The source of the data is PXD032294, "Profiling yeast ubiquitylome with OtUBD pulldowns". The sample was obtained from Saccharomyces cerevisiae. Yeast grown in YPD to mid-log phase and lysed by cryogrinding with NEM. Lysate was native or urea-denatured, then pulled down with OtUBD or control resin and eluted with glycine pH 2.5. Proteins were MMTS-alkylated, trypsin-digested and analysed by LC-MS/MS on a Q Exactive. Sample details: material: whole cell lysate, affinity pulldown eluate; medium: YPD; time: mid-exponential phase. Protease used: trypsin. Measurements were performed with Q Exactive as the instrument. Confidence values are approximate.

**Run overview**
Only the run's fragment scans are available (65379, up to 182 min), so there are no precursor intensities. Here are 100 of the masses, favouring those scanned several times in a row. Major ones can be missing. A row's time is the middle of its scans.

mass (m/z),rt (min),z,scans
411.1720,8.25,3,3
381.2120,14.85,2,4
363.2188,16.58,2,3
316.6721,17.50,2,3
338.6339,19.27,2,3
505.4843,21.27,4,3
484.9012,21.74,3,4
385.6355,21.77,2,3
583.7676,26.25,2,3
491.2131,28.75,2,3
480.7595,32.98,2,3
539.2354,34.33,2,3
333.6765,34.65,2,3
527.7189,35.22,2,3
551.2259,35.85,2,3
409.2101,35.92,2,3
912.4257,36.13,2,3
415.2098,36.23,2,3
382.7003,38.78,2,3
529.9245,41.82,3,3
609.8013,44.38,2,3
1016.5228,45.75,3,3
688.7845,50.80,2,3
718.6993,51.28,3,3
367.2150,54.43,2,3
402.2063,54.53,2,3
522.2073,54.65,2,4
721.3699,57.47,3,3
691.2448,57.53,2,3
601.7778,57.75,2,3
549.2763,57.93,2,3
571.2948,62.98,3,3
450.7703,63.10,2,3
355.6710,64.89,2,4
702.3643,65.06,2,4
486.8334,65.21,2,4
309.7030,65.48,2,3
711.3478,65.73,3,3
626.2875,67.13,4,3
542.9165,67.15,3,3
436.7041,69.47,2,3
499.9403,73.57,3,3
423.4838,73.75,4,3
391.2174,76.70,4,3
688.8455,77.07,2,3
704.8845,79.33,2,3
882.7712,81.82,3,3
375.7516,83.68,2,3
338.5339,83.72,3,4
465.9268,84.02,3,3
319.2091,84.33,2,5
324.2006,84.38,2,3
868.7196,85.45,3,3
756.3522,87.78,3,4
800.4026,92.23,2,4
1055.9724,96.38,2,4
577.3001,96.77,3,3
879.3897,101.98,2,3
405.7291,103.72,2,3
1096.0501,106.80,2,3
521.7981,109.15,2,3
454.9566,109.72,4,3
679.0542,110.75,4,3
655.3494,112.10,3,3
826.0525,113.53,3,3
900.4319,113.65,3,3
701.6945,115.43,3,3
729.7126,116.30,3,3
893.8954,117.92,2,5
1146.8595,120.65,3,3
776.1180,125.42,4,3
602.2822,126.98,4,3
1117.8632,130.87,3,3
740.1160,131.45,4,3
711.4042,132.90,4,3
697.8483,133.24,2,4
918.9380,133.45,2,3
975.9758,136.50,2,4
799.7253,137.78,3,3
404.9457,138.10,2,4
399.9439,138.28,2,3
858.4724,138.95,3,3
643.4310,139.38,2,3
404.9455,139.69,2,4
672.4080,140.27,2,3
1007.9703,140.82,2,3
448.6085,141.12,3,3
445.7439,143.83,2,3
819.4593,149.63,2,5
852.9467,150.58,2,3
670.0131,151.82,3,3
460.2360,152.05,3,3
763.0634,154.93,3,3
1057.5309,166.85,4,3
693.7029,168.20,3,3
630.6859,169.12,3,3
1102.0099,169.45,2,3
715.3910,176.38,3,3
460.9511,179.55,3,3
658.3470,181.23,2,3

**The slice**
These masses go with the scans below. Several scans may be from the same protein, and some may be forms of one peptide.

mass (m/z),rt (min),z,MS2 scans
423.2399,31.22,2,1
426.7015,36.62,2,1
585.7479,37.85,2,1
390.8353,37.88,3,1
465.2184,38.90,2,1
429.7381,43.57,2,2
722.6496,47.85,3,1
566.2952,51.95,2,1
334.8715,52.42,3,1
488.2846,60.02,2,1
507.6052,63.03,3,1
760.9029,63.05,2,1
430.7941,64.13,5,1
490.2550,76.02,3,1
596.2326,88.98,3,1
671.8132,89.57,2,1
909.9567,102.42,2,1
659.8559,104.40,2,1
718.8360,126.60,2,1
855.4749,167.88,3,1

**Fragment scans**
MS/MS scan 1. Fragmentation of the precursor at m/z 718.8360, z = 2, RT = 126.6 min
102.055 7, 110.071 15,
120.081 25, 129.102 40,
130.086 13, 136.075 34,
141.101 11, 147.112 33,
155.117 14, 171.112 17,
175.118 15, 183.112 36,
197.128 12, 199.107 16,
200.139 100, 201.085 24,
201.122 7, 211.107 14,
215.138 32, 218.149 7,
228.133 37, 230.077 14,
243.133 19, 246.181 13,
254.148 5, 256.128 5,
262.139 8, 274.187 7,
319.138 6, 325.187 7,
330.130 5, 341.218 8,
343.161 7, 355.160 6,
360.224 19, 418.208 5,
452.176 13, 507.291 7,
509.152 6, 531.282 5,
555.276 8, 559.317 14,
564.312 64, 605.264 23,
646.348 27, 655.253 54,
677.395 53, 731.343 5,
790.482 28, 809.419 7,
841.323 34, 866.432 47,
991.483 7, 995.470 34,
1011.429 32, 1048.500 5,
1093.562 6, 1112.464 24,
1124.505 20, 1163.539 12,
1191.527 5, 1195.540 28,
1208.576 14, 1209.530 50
Rank 1: NLPTGLGEPC(mmts)FDK (90%)
Source protein: Chorismate synthase ARO2 (ARO2, P28777)
Marked peaks:
200.139 → a2
655.253 → y5
1209.530 → y11
129.102 → y1-H2O
228.133 → b2
841.323 → y7
147.112 → y1
1011.429 → y9
120.081 → immonium F
1112.464 → y10
605.264 → y11++
211.107 → b2-NH3
130.086 → y1-NH3
262.139 → y2
555.276 → internal PTGLGE
102.055 → immonium E
325.187 → b3
509.152 → internal PC(mmts)FD
1191.527 → y11-H2O
256.128 → internal PTG

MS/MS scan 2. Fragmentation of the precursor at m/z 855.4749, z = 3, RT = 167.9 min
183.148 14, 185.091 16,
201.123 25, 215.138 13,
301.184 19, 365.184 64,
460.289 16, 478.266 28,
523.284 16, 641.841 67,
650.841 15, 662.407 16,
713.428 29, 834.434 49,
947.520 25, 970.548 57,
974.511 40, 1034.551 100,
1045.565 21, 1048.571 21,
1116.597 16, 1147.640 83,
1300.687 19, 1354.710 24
Rank 1: KFAINVATEAATTVLSIDQIIM(ox)AK (90%)
Source protein: T-complex protein 1 subunit theta (CCT8, P47079)
Marked peaks:
1034.551 → y9
1147.640 → y10
365.184 → y3
970.548 → y9-CH4SO
834.434 → y7
478.266 → y4
947.520 → y8
201.123 → y2-NH3
1045.565 → b10
301.184 → y3-CH4SO
1300.687 → b13-H2O
1116.597 → b11
460.289 → b4
523.284 → b10++
650.841 → b13-H2O++

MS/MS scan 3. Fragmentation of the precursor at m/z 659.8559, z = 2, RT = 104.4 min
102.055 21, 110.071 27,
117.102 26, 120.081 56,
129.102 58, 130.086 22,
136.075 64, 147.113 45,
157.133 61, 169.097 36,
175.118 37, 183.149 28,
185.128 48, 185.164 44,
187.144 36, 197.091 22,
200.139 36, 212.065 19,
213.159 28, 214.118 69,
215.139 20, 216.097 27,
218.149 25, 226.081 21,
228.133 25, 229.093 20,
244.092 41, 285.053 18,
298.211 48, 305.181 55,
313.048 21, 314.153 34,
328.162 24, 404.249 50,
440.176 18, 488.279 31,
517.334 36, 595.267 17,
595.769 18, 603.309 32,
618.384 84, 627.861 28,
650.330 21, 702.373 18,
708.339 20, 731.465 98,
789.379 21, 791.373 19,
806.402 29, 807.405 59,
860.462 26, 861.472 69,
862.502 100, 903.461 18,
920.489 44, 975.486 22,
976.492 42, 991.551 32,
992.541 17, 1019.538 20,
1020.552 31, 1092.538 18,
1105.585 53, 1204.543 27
Rank 1: VNNEMLTIVSAK (99%)
Source protein: Ribosome maturation protein SDO1 (SDO1, Q07953)
Marked peaks:
862.502 → y8
731.465 → y7
618.384 → y6
214.118 → b2
129.102 → y1-H2O
305.181 → y3
1105.585 → y10
404.249 → y4
147.113 → y1
200.139 → y2-H2O
517.334 → y5
991.551 → y9
218.149 → y2
328.162 → b3
130.086 → y1-NH3
197.091 → b2-NH3
102.055 → immonium E
440.176 → b4-NH3

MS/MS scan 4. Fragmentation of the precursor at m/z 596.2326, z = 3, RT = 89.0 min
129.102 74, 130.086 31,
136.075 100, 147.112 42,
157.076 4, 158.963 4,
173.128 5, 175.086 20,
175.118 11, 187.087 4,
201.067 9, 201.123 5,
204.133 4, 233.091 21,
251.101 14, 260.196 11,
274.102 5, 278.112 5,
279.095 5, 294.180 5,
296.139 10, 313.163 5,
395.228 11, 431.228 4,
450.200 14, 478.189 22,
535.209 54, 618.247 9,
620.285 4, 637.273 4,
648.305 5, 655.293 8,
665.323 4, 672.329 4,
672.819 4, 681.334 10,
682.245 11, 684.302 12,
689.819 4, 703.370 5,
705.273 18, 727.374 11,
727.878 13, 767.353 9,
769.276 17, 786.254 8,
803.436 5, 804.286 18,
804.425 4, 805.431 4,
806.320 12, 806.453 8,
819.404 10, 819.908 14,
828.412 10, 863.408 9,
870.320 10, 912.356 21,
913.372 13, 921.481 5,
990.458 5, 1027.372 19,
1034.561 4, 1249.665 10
Rank 1: ELHQM(ox)C(mmts)LTSM(ox)GPC(mmts)GR (99%)
Source protein: T-complex protein 1 subunit theta (CCT8, P47079)
Marked peaks:
535.209 → y5
478.189 → y4
804.286 → b6
705.273 → y7-CH4SO
769.276 → y7
806.320 → y8-CH4SO
682.245 → y6
175.118 → y1
870.320 → y8
618.247 → y6-CH4SO
655.293 → b5
637.273 → b5-H2O

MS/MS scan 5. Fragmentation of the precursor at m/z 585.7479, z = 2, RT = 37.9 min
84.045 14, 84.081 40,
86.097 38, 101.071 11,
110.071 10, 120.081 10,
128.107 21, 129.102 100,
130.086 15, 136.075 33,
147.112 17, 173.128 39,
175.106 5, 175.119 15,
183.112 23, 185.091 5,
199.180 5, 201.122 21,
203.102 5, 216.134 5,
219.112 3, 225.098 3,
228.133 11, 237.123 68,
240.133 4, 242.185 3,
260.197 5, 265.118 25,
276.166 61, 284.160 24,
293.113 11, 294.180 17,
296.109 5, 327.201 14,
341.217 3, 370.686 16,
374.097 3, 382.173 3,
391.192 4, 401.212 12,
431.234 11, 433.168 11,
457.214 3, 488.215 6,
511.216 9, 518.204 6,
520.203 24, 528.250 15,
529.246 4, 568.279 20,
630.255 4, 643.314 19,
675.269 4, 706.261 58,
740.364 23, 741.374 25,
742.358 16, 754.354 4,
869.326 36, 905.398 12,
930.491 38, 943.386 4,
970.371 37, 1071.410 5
Rank 1: VTTYGESHC(mmts)K (99%)
Source protein: Chorismate synthase ARO2 (ARO2, P28777)
Marked peaks:
129.102 → y1-H2O
706.261 → y6
84.081 → immonium K-NH3
173.128 → a2
970.371 → y8
869.326 → y7
136.075 → immonium Y
284.160 → b3-H2O
520.203 → y4
183.112 → b2-H2O
201.122 → b2
147.112 → y1
130.086 → y1-NH3
84.045 → immonium E-H2O
433.168 → y3
110.071 → immonium H
296.109 → y2
1071.410 → y9

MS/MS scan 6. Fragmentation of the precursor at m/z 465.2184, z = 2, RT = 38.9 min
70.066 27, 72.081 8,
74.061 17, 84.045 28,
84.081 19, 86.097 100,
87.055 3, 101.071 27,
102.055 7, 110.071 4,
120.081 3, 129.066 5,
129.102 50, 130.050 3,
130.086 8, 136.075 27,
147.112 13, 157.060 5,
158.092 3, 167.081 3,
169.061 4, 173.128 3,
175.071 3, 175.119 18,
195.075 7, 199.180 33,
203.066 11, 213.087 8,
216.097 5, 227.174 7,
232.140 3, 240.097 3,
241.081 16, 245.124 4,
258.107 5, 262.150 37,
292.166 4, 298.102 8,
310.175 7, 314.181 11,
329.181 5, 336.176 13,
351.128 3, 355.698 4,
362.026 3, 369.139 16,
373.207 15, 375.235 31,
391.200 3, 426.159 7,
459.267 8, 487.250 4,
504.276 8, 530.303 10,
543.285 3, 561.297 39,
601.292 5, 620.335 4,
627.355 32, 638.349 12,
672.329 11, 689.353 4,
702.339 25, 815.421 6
Rank 1: (pyro)-QEQGEISR (99%)
Source protein: T-complex protein 1 subunit theta (CCT8, P47079)
Marked peaks:
86.097 → immonium L/I
561.297 → y5
262.150 → y2
375.235 → y3
84.045 → a1
101.071 → immonium Q
175.119 → y1
241.081 → b2
369.139 → b3
336.176 → y6-H2O++
672.329 → y6-NH3
213.087 → a2
504.276 → y4
102.055 → immonium E
426.159 → b4
258.107 → internal EQ
689.353 → y6
487.250 → y4-NH3
245.124 → y2-NH3
158.092 → y1-NH3
240.097 → internal EQ-H2O
351.128 → b3-H2O
543.285 → y5-H2O

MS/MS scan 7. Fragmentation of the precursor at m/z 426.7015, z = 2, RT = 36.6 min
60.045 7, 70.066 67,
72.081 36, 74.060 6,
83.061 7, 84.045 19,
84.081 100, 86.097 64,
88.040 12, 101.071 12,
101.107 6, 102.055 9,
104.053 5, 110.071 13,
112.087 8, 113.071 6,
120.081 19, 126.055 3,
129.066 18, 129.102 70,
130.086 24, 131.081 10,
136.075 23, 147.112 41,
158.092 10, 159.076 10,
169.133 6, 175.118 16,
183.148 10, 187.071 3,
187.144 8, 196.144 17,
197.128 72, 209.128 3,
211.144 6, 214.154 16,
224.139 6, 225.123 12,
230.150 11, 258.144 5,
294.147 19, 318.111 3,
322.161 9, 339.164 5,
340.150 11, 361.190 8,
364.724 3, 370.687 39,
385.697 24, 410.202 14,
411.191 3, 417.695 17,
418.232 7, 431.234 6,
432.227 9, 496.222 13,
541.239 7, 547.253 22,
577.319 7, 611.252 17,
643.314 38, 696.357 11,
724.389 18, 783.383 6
Rank 1: QIDAMM(ox)K (98%)
Source protein: T-complex protein 1 subunit theta (CCT8, P47079)
Marked peaks:
84.081 → immonium K-NH3
129.102 → y1-H2O
86.097 → immonium L/I
147.112 → y1
130.086 → y1-NH3
547.253 → y5-CH4SO
84.045 → immonium Q-NH3
294.147 → y2
611.252 → y5
417.695 → precursor-H2O++
214.154 → a2
410.202 → b4-H2O
496.222 → y4
225.123 → b2-NH3
101.071 → a1
88.040 → immonium D
340.150 → b3-NH3
230.150 → y2-CH4SO
432.227 → y4-CH4SO
361.190 → y3-CH4SO
541.239 → b5-H2O
224.139 → b2-H2O
101.107 → immonium K
104.053 → immonium M
339.164 → b3-H2O
411.191 → b4-NH3
318.111 → internal DAM

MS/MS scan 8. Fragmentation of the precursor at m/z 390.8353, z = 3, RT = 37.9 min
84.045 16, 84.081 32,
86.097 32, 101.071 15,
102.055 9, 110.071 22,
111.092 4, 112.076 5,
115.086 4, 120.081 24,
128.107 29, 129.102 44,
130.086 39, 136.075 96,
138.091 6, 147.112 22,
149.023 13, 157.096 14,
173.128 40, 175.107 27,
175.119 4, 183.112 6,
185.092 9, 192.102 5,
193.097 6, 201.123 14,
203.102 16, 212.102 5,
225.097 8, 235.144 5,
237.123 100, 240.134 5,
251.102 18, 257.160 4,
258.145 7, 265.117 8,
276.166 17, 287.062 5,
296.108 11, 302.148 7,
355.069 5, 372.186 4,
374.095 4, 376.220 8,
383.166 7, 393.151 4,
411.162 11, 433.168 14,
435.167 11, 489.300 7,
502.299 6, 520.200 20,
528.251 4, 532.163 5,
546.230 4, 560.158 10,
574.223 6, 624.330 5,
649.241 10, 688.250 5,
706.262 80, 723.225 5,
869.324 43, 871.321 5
The same neutral mass as scan 5, in a different charge state and at about the same time. Recurring here: scan 5's b2, y1, y2, y3, y4, y6 and y7.
Rank 1: VTTYGESHC(mmts)K (99%)
Source protein: Chorismate synthase ARO2 (ARO2, P28777)
Marked peaks:
237.123 → internal TY-CO
136.075 → immonium Y
706.262 → y6
129.102 → y1-H2O
869.324 → y7
173.128 → a2
130.086 → y1-NH3
84.081 → immonium K-NH3
175.107 → internal TT-CO
110.071 → immonium H
147.112 → y1
520.200 → y4
84.045 → immonium E-H2O
203.102 → internal TT
201.123 → b2
433.168 → y3
296.108 → y2
411.162 → internal GESH
435.167 → y7++
649.241 → y5
185.092 → internal TT-H2O
102.055 → immonium E
265.117 → internal TY
225.097 → internal SH
183.112 → b2-H2O
287.062 → internal HC(mmts)
688.250 → y6-H2O
374.095 → internal SHC(mmts)

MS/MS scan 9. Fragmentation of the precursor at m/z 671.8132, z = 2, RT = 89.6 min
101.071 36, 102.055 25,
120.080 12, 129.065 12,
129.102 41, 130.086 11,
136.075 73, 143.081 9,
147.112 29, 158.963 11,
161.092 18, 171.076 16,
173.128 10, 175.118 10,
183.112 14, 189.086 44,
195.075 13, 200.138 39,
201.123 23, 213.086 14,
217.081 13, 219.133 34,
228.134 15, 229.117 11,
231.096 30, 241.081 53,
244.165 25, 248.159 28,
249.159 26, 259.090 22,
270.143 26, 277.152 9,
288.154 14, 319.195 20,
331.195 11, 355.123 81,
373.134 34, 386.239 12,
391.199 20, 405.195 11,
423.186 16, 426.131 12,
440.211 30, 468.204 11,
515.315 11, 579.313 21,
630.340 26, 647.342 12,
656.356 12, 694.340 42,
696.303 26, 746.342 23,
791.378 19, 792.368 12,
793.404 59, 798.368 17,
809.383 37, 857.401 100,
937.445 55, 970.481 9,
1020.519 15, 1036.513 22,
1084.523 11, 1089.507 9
Rank 1: EENIYDM(ox)LATK (99%)
Source protein: T-complex protein 1 subunit theta (CCT8, P47079)
Marked peaks:
857.401 → y7
355.123 → b3-H2O
136.075 → immonium Y
793.404 → y7-CH4SO
241.081 → b2-H2O
694.340 → y6
129.102 → y1-H2O
373.134 → b3
231.096 → a2
147.112 → y1
248.159 → y2
630.340 → y6-CH4SO
102.055 → a1
259.090 → b2
579.313 → y5
319.195 → y3
426.131 → internal YDM(ox)
1084.523 → y9
130.086 → y1-NH3
468.204 → b4-H2O
515.315 → y5-CH4SO
970.481 → y8

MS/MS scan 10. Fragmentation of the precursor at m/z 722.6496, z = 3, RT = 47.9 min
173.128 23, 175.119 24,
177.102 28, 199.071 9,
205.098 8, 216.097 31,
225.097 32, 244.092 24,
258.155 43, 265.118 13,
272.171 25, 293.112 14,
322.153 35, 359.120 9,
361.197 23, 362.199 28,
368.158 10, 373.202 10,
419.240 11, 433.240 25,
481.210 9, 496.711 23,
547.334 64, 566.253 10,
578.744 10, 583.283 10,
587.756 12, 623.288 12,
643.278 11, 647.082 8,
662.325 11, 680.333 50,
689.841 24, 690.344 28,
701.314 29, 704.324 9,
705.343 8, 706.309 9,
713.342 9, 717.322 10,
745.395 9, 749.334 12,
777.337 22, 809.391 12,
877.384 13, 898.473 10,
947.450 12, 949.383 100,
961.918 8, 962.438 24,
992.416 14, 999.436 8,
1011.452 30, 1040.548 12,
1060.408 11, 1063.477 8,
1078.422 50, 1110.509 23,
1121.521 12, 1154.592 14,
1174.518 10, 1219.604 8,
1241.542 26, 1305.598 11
Rank 1: NEDQRPHDYSDM(ox)DKFPR (99%)
Source protein: Chorismate synthase ARO2 (ARO2, P28777)
Marked peaks:
547.334 → y4
216.097 → a2
1011.452 → y8
701.314 → precursor-CH4SO+++
272.171 → y2
175.119 → y1
244.092 → b2
496.711 → b8++
992.416 → b8
877.384 → b7
809.391 → y6
947.450 → y8-CH4SO
587.756 → y9++
419.240 → y3
643.278 → b5
1174.518 → y9
359.120 → b3
745.395 → y6-CH4SO
961.918 → y15++

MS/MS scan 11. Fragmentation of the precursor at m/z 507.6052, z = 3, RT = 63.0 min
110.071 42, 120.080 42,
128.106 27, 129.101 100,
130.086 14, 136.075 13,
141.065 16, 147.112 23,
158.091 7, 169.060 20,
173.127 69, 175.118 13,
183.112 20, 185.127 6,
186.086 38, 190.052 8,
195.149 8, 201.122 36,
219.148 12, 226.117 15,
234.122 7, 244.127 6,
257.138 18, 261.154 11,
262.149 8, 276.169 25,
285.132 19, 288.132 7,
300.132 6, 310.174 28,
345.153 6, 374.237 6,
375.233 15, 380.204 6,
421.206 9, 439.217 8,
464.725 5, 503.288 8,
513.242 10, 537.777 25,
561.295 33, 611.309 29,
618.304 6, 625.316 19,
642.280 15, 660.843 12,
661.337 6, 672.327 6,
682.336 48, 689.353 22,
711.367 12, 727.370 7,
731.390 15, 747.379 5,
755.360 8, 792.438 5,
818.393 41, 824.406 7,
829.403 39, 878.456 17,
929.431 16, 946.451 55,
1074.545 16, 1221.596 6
Relative to scan 6, the neutral mass is about 591.37 Da heavier. Shared peaks include scan 6's y1, y2, y3, y5 and y6.
Rank 1: VTVFKQEQGEISR (99%)
Source protein: T-complex protein 1 subunit theta (CCT8, P47079)
Marked peaks:
173.127 → a2
946.451 → y8
120.080 → immonium F
818.393 → y7
201.122 → b2
561.295 → y5
611.309 → y10++
276.169 → internal FK
537.777 → y9++
689.353 → y6
183.112 → b2-H2O
929.431 → y8-NH3
1074.545 → y9
375.233 → y3
175.118 → y1
711.367 → y12++
660.843 → y11++
262.149 → y2
158.091 → y1-NH3
672.327 → y6-NH3
244.127 → y4-NH3++
464.725 → y8-H2O++
Likely interfering peptide: ANFGSVEYK (2+, m/z 507.75): y1 147.112, b2 186.086, y2 310.174, y3 439.217, y5 625.316, y6 682.336, y7 829.403

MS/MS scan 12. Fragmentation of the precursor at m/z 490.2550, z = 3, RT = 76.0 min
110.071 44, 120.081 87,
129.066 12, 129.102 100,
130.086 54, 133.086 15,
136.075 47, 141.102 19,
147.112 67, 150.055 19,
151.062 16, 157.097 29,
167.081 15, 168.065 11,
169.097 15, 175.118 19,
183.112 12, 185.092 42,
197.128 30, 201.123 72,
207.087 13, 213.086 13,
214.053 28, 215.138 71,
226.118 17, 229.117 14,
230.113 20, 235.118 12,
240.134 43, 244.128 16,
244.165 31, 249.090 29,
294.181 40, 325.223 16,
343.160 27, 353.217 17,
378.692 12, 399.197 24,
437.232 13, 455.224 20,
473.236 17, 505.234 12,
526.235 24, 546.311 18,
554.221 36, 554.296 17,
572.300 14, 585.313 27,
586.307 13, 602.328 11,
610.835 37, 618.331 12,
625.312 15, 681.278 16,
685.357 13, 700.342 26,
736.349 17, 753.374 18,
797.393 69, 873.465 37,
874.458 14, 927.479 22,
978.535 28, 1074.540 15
Rank 1: TM(ox)EIGGDRVTVFK (99%)
Source protein: T-complex protein 1 subunit theta (CCT8, P47079)
Marked peaks:
129.102 → y1-H2O
120.081 → immonium F
147.112 → y1
130.086 → y1-NH3
185.092 → b2-CH4SO
294.181 → y2
610.835 → y11++
197.128 → y3++
249.090 → b2
978.535 → y9
343.160 → internal IGGD
546.311 → y10++

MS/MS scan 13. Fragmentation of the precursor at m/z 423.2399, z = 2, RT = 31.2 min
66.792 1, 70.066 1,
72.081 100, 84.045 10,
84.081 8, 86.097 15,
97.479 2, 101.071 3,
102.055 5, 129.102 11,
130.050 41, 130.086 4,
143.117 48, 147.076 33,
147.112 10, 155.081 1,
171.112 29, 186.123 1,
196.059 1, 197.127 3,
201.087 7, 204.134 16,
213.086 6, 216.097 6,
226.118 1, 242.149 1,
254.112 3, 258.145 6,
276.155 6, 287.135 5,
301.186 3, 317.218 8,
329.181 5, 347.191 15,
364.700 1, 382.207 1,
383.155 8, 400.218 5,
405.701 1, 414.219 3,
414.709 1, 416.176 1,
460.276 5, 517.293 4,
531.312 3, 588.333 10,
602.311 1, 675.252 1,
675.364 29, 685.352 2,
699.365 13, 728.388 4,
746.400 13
Rank 1: VASGAIAEK (99%)
Source protein: Chorismate synthase ARO2 (ARO2, P28777)
Marked peaks:
72.081 → immonium V
143.117 → a2
171.112 → b2
675.364 → y7
347.191 → y3
86.097 → immonium L/I
746.400 → y8
699.365 → b8
129.102 → y1-H2O
147.112 → y1
84.045 → immonium E-H2O
588.333 → y6
84.081 → immonium K-NH3
201.087 → internal AE
258.145 → b3
216.097 → internal ASG
276.155 → y2
460.276 → y4
287.135 → internal ASGA
102.055 → immonium E
329.181 → y3-H2O
728.388 → y8-H2O
130.086 → y1-NH3
531.312 → y5
364.700 → y8-H2O++
242.149 → internal GAI

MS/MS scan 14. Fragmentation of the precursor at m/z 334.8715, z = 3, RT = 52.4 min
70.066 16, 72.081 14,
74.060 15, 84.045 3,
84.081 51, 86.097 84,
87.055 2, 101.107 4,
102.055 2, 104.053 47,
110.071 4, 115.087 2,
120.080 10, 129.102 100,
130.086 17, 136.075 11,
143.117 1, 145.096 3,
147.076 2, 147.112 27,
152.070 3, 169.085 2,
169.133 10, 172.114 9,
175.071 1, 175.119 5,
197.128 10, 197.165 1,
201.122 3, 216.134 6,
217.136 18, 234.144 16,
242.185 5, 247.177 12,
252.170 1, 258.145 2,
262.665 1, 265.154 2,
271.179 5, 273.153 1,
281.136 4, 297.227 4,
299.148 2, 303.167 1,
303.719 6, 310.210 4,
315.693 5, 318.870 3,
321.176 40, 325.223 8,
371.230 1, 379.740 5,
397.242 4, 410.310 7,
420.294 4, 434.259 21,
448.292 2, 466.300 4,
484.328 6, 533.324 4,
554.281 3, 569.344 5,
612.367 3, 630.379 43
Rank 1: MIKPVISSK (99%)
Source protein: T-complex protein 1 subunit theta (CCT8, P47079)
Marked peaks:
129.102 → y1-H2O
86.097 → immonium L/I
84.081 → immonium K-NH3
104.053 → immonium M
630.379 → y6
321.176 → y3
147.112 → y1
434.259 → y4
217.136 → a2
130.086 → y1-NH3
234.144 → y2
70.066 → immonium P
74.060 → y1++
72.081 → immonium V
197.128 → internal PV
169.133 → internal PV-CO
325.223 → internal KPV
216.134 → y2-H2O
315.693 → y6++
569.344 → b5
242.185 → internal IK
379.740 → y7++
533.324 → y5
101.107 → immonium K
397.242 → internal PVIS
310.210 → internal PVI
612.367 → y6-H2O
201.122 → internal IS
147.076 → internal SS-CO
303.167 → y3-H2O
371.230 → y7-NH3++
175.071 → internal SS

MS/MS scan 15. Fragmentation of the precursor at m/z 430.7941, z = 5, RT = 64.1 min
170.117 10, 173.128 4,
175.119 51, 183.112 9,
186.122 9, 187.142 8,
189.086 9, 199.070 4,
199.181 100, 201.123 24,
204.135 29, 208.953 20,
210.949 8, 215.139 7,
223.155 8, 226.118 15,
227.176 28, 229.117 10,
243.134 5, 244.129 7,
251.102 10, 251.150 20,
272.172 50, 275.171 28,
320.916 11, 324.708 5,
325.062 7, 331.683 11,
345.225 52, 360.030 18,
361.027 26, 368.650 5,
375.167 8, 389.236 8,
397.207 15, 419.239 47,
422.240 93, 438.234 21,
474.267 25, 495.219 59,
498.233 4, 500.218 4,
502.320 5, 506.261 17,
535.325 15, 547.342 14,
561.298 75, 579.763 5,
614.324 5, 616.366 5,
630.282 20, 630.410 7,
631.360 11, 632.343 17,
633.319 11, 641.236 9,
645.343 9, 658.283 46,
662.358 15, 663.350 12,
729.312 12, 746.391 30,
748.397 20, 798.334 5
Relative to scan 10, this peptide measures about 15.99 Da lighter. The peaks in common include that scan's y1, y2, y3 and y4. Shifted by that mass, divided by the ion's charge: that scan's y9++ to 579.763.
Rank 1: NEDQRPHDYSDMDKFPR (98%)
Source protein: Chorismate synthase ARO2 (ARO2, P28777)
Marked peaks:
175.119 → y1
272.172 → y2
419.239 → y3
662.358 → y5
397.207 → y6++
547.342 → y4
331.683 → y5++
645.343 → y5-NH3
579.763 → y9++
498.233 → y8++

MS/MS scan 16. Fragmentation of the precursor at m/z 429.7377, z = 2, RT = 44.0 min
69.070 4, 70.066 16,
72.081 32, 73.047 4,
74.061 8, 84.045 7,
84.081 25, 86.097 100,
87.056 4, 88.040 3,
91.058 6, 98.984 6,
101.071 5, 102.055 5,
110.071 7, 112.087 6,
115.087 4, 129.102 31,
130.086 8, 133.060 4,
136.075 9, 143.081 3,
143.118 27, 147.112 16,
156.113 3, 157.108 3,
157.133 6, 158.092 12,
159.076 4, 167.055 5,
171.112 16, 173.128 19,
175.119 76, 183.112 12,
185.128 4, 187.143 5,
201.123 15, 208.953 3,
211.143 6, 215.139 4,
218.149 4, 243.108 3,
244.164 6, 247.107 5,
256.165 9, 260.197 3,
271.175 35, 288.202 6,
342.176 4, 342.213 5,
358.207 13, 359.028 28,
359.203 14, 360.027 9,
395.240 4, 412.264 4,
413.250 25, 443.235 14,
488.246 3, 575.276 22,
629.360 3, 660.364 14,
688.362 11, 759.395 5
Rank 1: VAISEPSR (99%)
Source protein: Ribosome maturation protein SDO1 (SDO1, Q07953)
Marked peaks:
86.097 → immonium L/I
175.119 → y1
72.081 → immonium V
143.118 → a2
575.276 → y5
173.128 → internal IS-CO
70.066 → immonium P
171.112 → b2
201.123 → internal IS
359.203 → y3
183.112 → internal IS-H2O
158.092 → y1-NH3
688.362 → y6
84.045 → immonium E-H2O
112.087 → immonium R-NH3
157.133 → internal AI-CO
102.055 → immonium E
759.395 → y7
185.128 → internal AI
342.176 → y3-NH3
488.246 → y4
157.108 → y1-H2O

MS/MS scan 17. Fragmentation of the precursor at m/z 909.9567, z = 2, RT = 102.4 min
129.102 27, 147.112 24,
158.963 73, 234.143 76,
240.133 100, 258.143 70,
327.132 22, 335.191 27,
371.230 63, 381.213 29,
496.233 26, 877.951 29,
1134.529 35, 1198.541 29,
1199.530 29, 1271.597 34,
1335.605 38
Rank 1: GTVLLHNAQEM(ox)LDFSK (99%)
Source protein: T-complex protein 1 subunit theta (CCT8, P47079)
Marked peaks:
240.133 → b3-H2O
234.143 → y2
258.143 → b3
371.230 → b4
1335.605 → y11
1271.597 → y11-CH4SO
1198.541 → y10
877.951 → precursor-CH4SO++
381.213 → y3
129.102 → y1-H2O
496.233 → y4
147.112 → y1

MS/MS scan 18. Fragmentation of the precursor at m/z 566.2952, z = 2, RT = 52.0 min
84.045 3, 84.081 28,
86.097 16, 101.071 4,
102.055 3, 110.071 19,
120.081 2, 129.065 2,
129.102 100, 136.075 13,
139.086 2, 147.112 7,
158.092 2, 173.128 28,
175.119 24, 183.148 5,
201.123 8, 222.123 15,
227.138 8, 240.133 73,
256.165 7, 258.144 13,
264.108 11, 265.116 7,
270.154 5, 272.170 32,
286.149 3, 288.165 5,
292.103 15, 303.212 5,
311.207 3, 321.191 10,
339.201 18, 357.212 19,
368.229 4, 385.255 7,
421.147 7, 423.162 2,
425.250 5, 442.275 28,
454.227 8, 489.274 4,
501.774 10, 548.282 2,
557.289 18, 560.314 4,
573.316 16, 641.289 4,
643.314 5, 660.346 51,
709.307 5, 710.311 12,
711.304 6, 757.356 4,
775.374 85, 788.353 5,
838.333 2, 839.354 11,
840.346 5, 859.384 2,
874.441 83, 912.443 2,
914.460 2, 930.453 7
Rank 1: EKVDSMGPIR (99%)
Source protein: Chorismate synthase ARO2 (ARO2, P28777)
Marked peaks:
775.374 → y7
874.441 → y8
240.133 → b2-H2O
660.346 → y6
84.081 → immonium K-NH3
442.275 → y4
175.119 → y1
357.212 → b3
339.201 → b3-H2O
557.289 → precursor-H2O++
573.316 → y5
86.097 → immonium L/I
258.144 → b2
501.774 → y9++
454.227 → b4-H2O
385.255 → y3
425.250 → y4-NH3
368.229 → y3-NH3
102.055 → a1
84.045 → immonium E-H2O
158.092 → y1-NH3

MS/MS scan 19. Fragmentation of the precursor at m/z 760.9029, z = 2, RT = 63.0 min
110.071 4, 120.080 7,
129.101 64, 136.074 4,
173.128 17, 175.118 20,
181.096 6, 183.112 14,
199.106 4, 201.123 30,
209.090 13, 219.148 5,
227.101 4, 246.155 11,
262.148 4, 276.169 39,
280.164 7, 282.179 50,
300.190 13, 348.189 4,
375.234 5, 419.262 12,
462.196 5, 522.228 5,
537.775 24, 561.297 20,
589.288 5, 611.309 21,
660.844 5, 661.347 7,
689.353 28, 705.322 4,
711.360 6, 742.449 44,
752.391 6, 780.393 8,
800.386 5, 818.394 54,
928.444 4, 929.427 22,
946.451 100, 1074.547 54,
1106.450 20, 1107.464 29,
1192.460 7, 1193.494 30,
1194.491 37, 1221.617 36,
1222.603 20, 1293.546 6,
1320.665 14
The same neutral mass as scan 11, in a different charge state and at about the same time. Recurring here: scan 11's y6, y7, y8, y9, y9++, y10++, y11++ and y12++.
Rank 1: VTVFKQEQGEISR (90%)
Source protein: T-complex protein 1 subunit theta (CCT8, P47079)
Marked peaks:
946.451 → y8
818.394 → y7
1074.547 → y9
282.179 → b3-H2O
276.169 → internal FK
1221.617 → y10
201.123 → b2
689.353 → y6
537.775 → y9++
929.427 → y8-NH3
611.309 → y10++
175.118 → y1
561.297 → y5
173.128 → a2
183.112 → b2-H2O
1320.665 → y11
300.190 → b3
120.080 → immonium F
661.347 → y11++ 13C
711.360 → y12++
752.391 → precursor-NH3++
800.386 → y7-H2O
375.234 → y3
660.844 → y11++
262.148 → y2
928.444 → y8-H2O
348.189 → internal TVF

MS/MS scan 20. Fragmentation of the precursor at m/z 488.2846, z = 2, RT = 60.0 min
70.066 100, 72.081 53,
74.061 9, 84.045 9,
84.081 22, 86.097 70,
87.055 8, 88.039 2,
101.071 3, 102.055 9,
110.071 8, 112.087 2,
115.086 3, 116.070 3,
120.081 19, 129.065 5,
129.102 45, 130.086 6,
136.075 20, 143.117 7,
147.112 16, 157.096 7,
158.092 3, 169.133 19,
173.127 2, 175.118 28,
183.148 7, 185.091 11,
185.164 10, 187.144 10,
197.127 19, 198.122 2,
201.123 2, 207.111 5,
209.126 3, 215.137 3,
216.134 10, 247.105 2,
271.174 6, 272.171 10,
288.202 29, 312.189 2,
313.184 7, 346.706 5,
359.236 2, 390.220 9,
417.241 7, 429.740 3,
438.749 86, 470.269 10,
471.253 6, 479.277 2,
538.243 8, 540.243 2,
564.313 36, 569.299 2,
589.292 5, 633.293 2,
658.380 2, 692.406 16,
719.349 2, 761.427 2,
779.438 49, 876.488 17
Rank 1: VPSKFELR (99%)
Source protein: T-complex protein 1 subunit theta (CCT8, P47079)
Marked peaks:
70.066 → immonium P
438.749 → y7++
86.097 → immonium L/I
72.081 → immonium V
779.438 → y6
564.313 → y4
288.202 → y2
175.118 → y1
84.081 → immonium K-NH3
197.127 → b2
120.081 → immonium F
169.133 → a2
876.488 → y7
692.406 → y5
185.091 → internal PS
216.134 → internal SK
84.045 → immonium E-H2O
102.055 → immonium E
390.220 → y6++
157.096 → internal PS-CO
313.184 → internal PSK
417.241 → y3
271.174 → y2-NH3
346.706 → y5++
589.292 → internal PSKFE
158.092 → y1-NH3
429.740 → y7-H2O++
761.427 → y6-H2O
112.087 → immonium R-NH3
479.277 → precursor-H2O++
198.122 → internal SK-H2O

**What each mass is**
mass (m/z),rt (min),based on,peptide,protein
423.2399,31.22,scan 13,VASGAIAEK,ARO2
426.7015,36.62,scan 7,QIDAMM(ox)K,CCT8
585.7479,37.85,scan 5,VTTYGESHC(mmts)K,ARO2
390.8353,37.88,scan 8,VTTYGESHC(mmts)K,ARO2
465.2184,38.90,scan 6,(pyro)-QEQGEISR,CCT8
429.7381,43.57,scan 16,VAISEPSR,SDO1
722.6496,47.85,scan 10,NEDQRPHDYSDM(ox)DKFPR,ARO2
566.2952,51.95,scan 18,EKVDSMGPIR,ARO2
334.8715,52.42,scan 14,MIKPVISSK,CCT8
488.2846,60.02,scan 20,VPSKFELR,CCT8
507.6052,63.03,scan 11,VTVFKQEQGEISR,CCT8
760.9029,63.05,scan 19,VTVFKQEQGEISR,CCT8
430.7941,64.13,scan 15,NEDQRPHDYSDMDKFPR,ARO2
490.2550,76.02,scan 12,TM(ox)EIGGDRVTVFK,CCT8
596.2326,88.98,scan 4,ELHQM(ox)C(mmts)LTSM(ox)GPC(mmts)GR,CCT8
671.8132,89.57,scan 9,EENIYDM(ox)LATK,CCT8
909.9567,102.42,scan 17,GTVLLHNAQEM(ox)LDFSK,CCT8
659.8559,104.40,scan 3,VNNEMLTIVSAK,SDO1
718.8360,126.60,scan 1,NLPTGLGEPC(mmts)FDK,ARO2
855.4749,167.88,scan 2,KFAINVATEAATTVLSIDQIIM(ox)AK,CCT8

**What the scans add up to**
- Scans 1, 5, 8, 10, 13, 15 and 18: 5 peptides of Chorismate synthase ARO2 (ARO2, P28777). These scans cover residues 10-19, 85-101, 133-141, 182-191 and 225-237 of its 376 residues.
- Scans 2, 4, 6, 7, 9, 11, 12, 14, 17, 19 and 20: 10 peptides of T-complex protein 1 subunit theta (CCT8, P47079). These scans cover residues 37-51, 162-170, 263-278, 283-289, 323-330, 360-380 and 514-548 of its 568 residues.
- Scans 3 and 16: 2 peptides of Ribosome maturation protein SDO1 (SDO1, Q07953). These scans cover residues 107-118 and 178-185 of its 250 residues.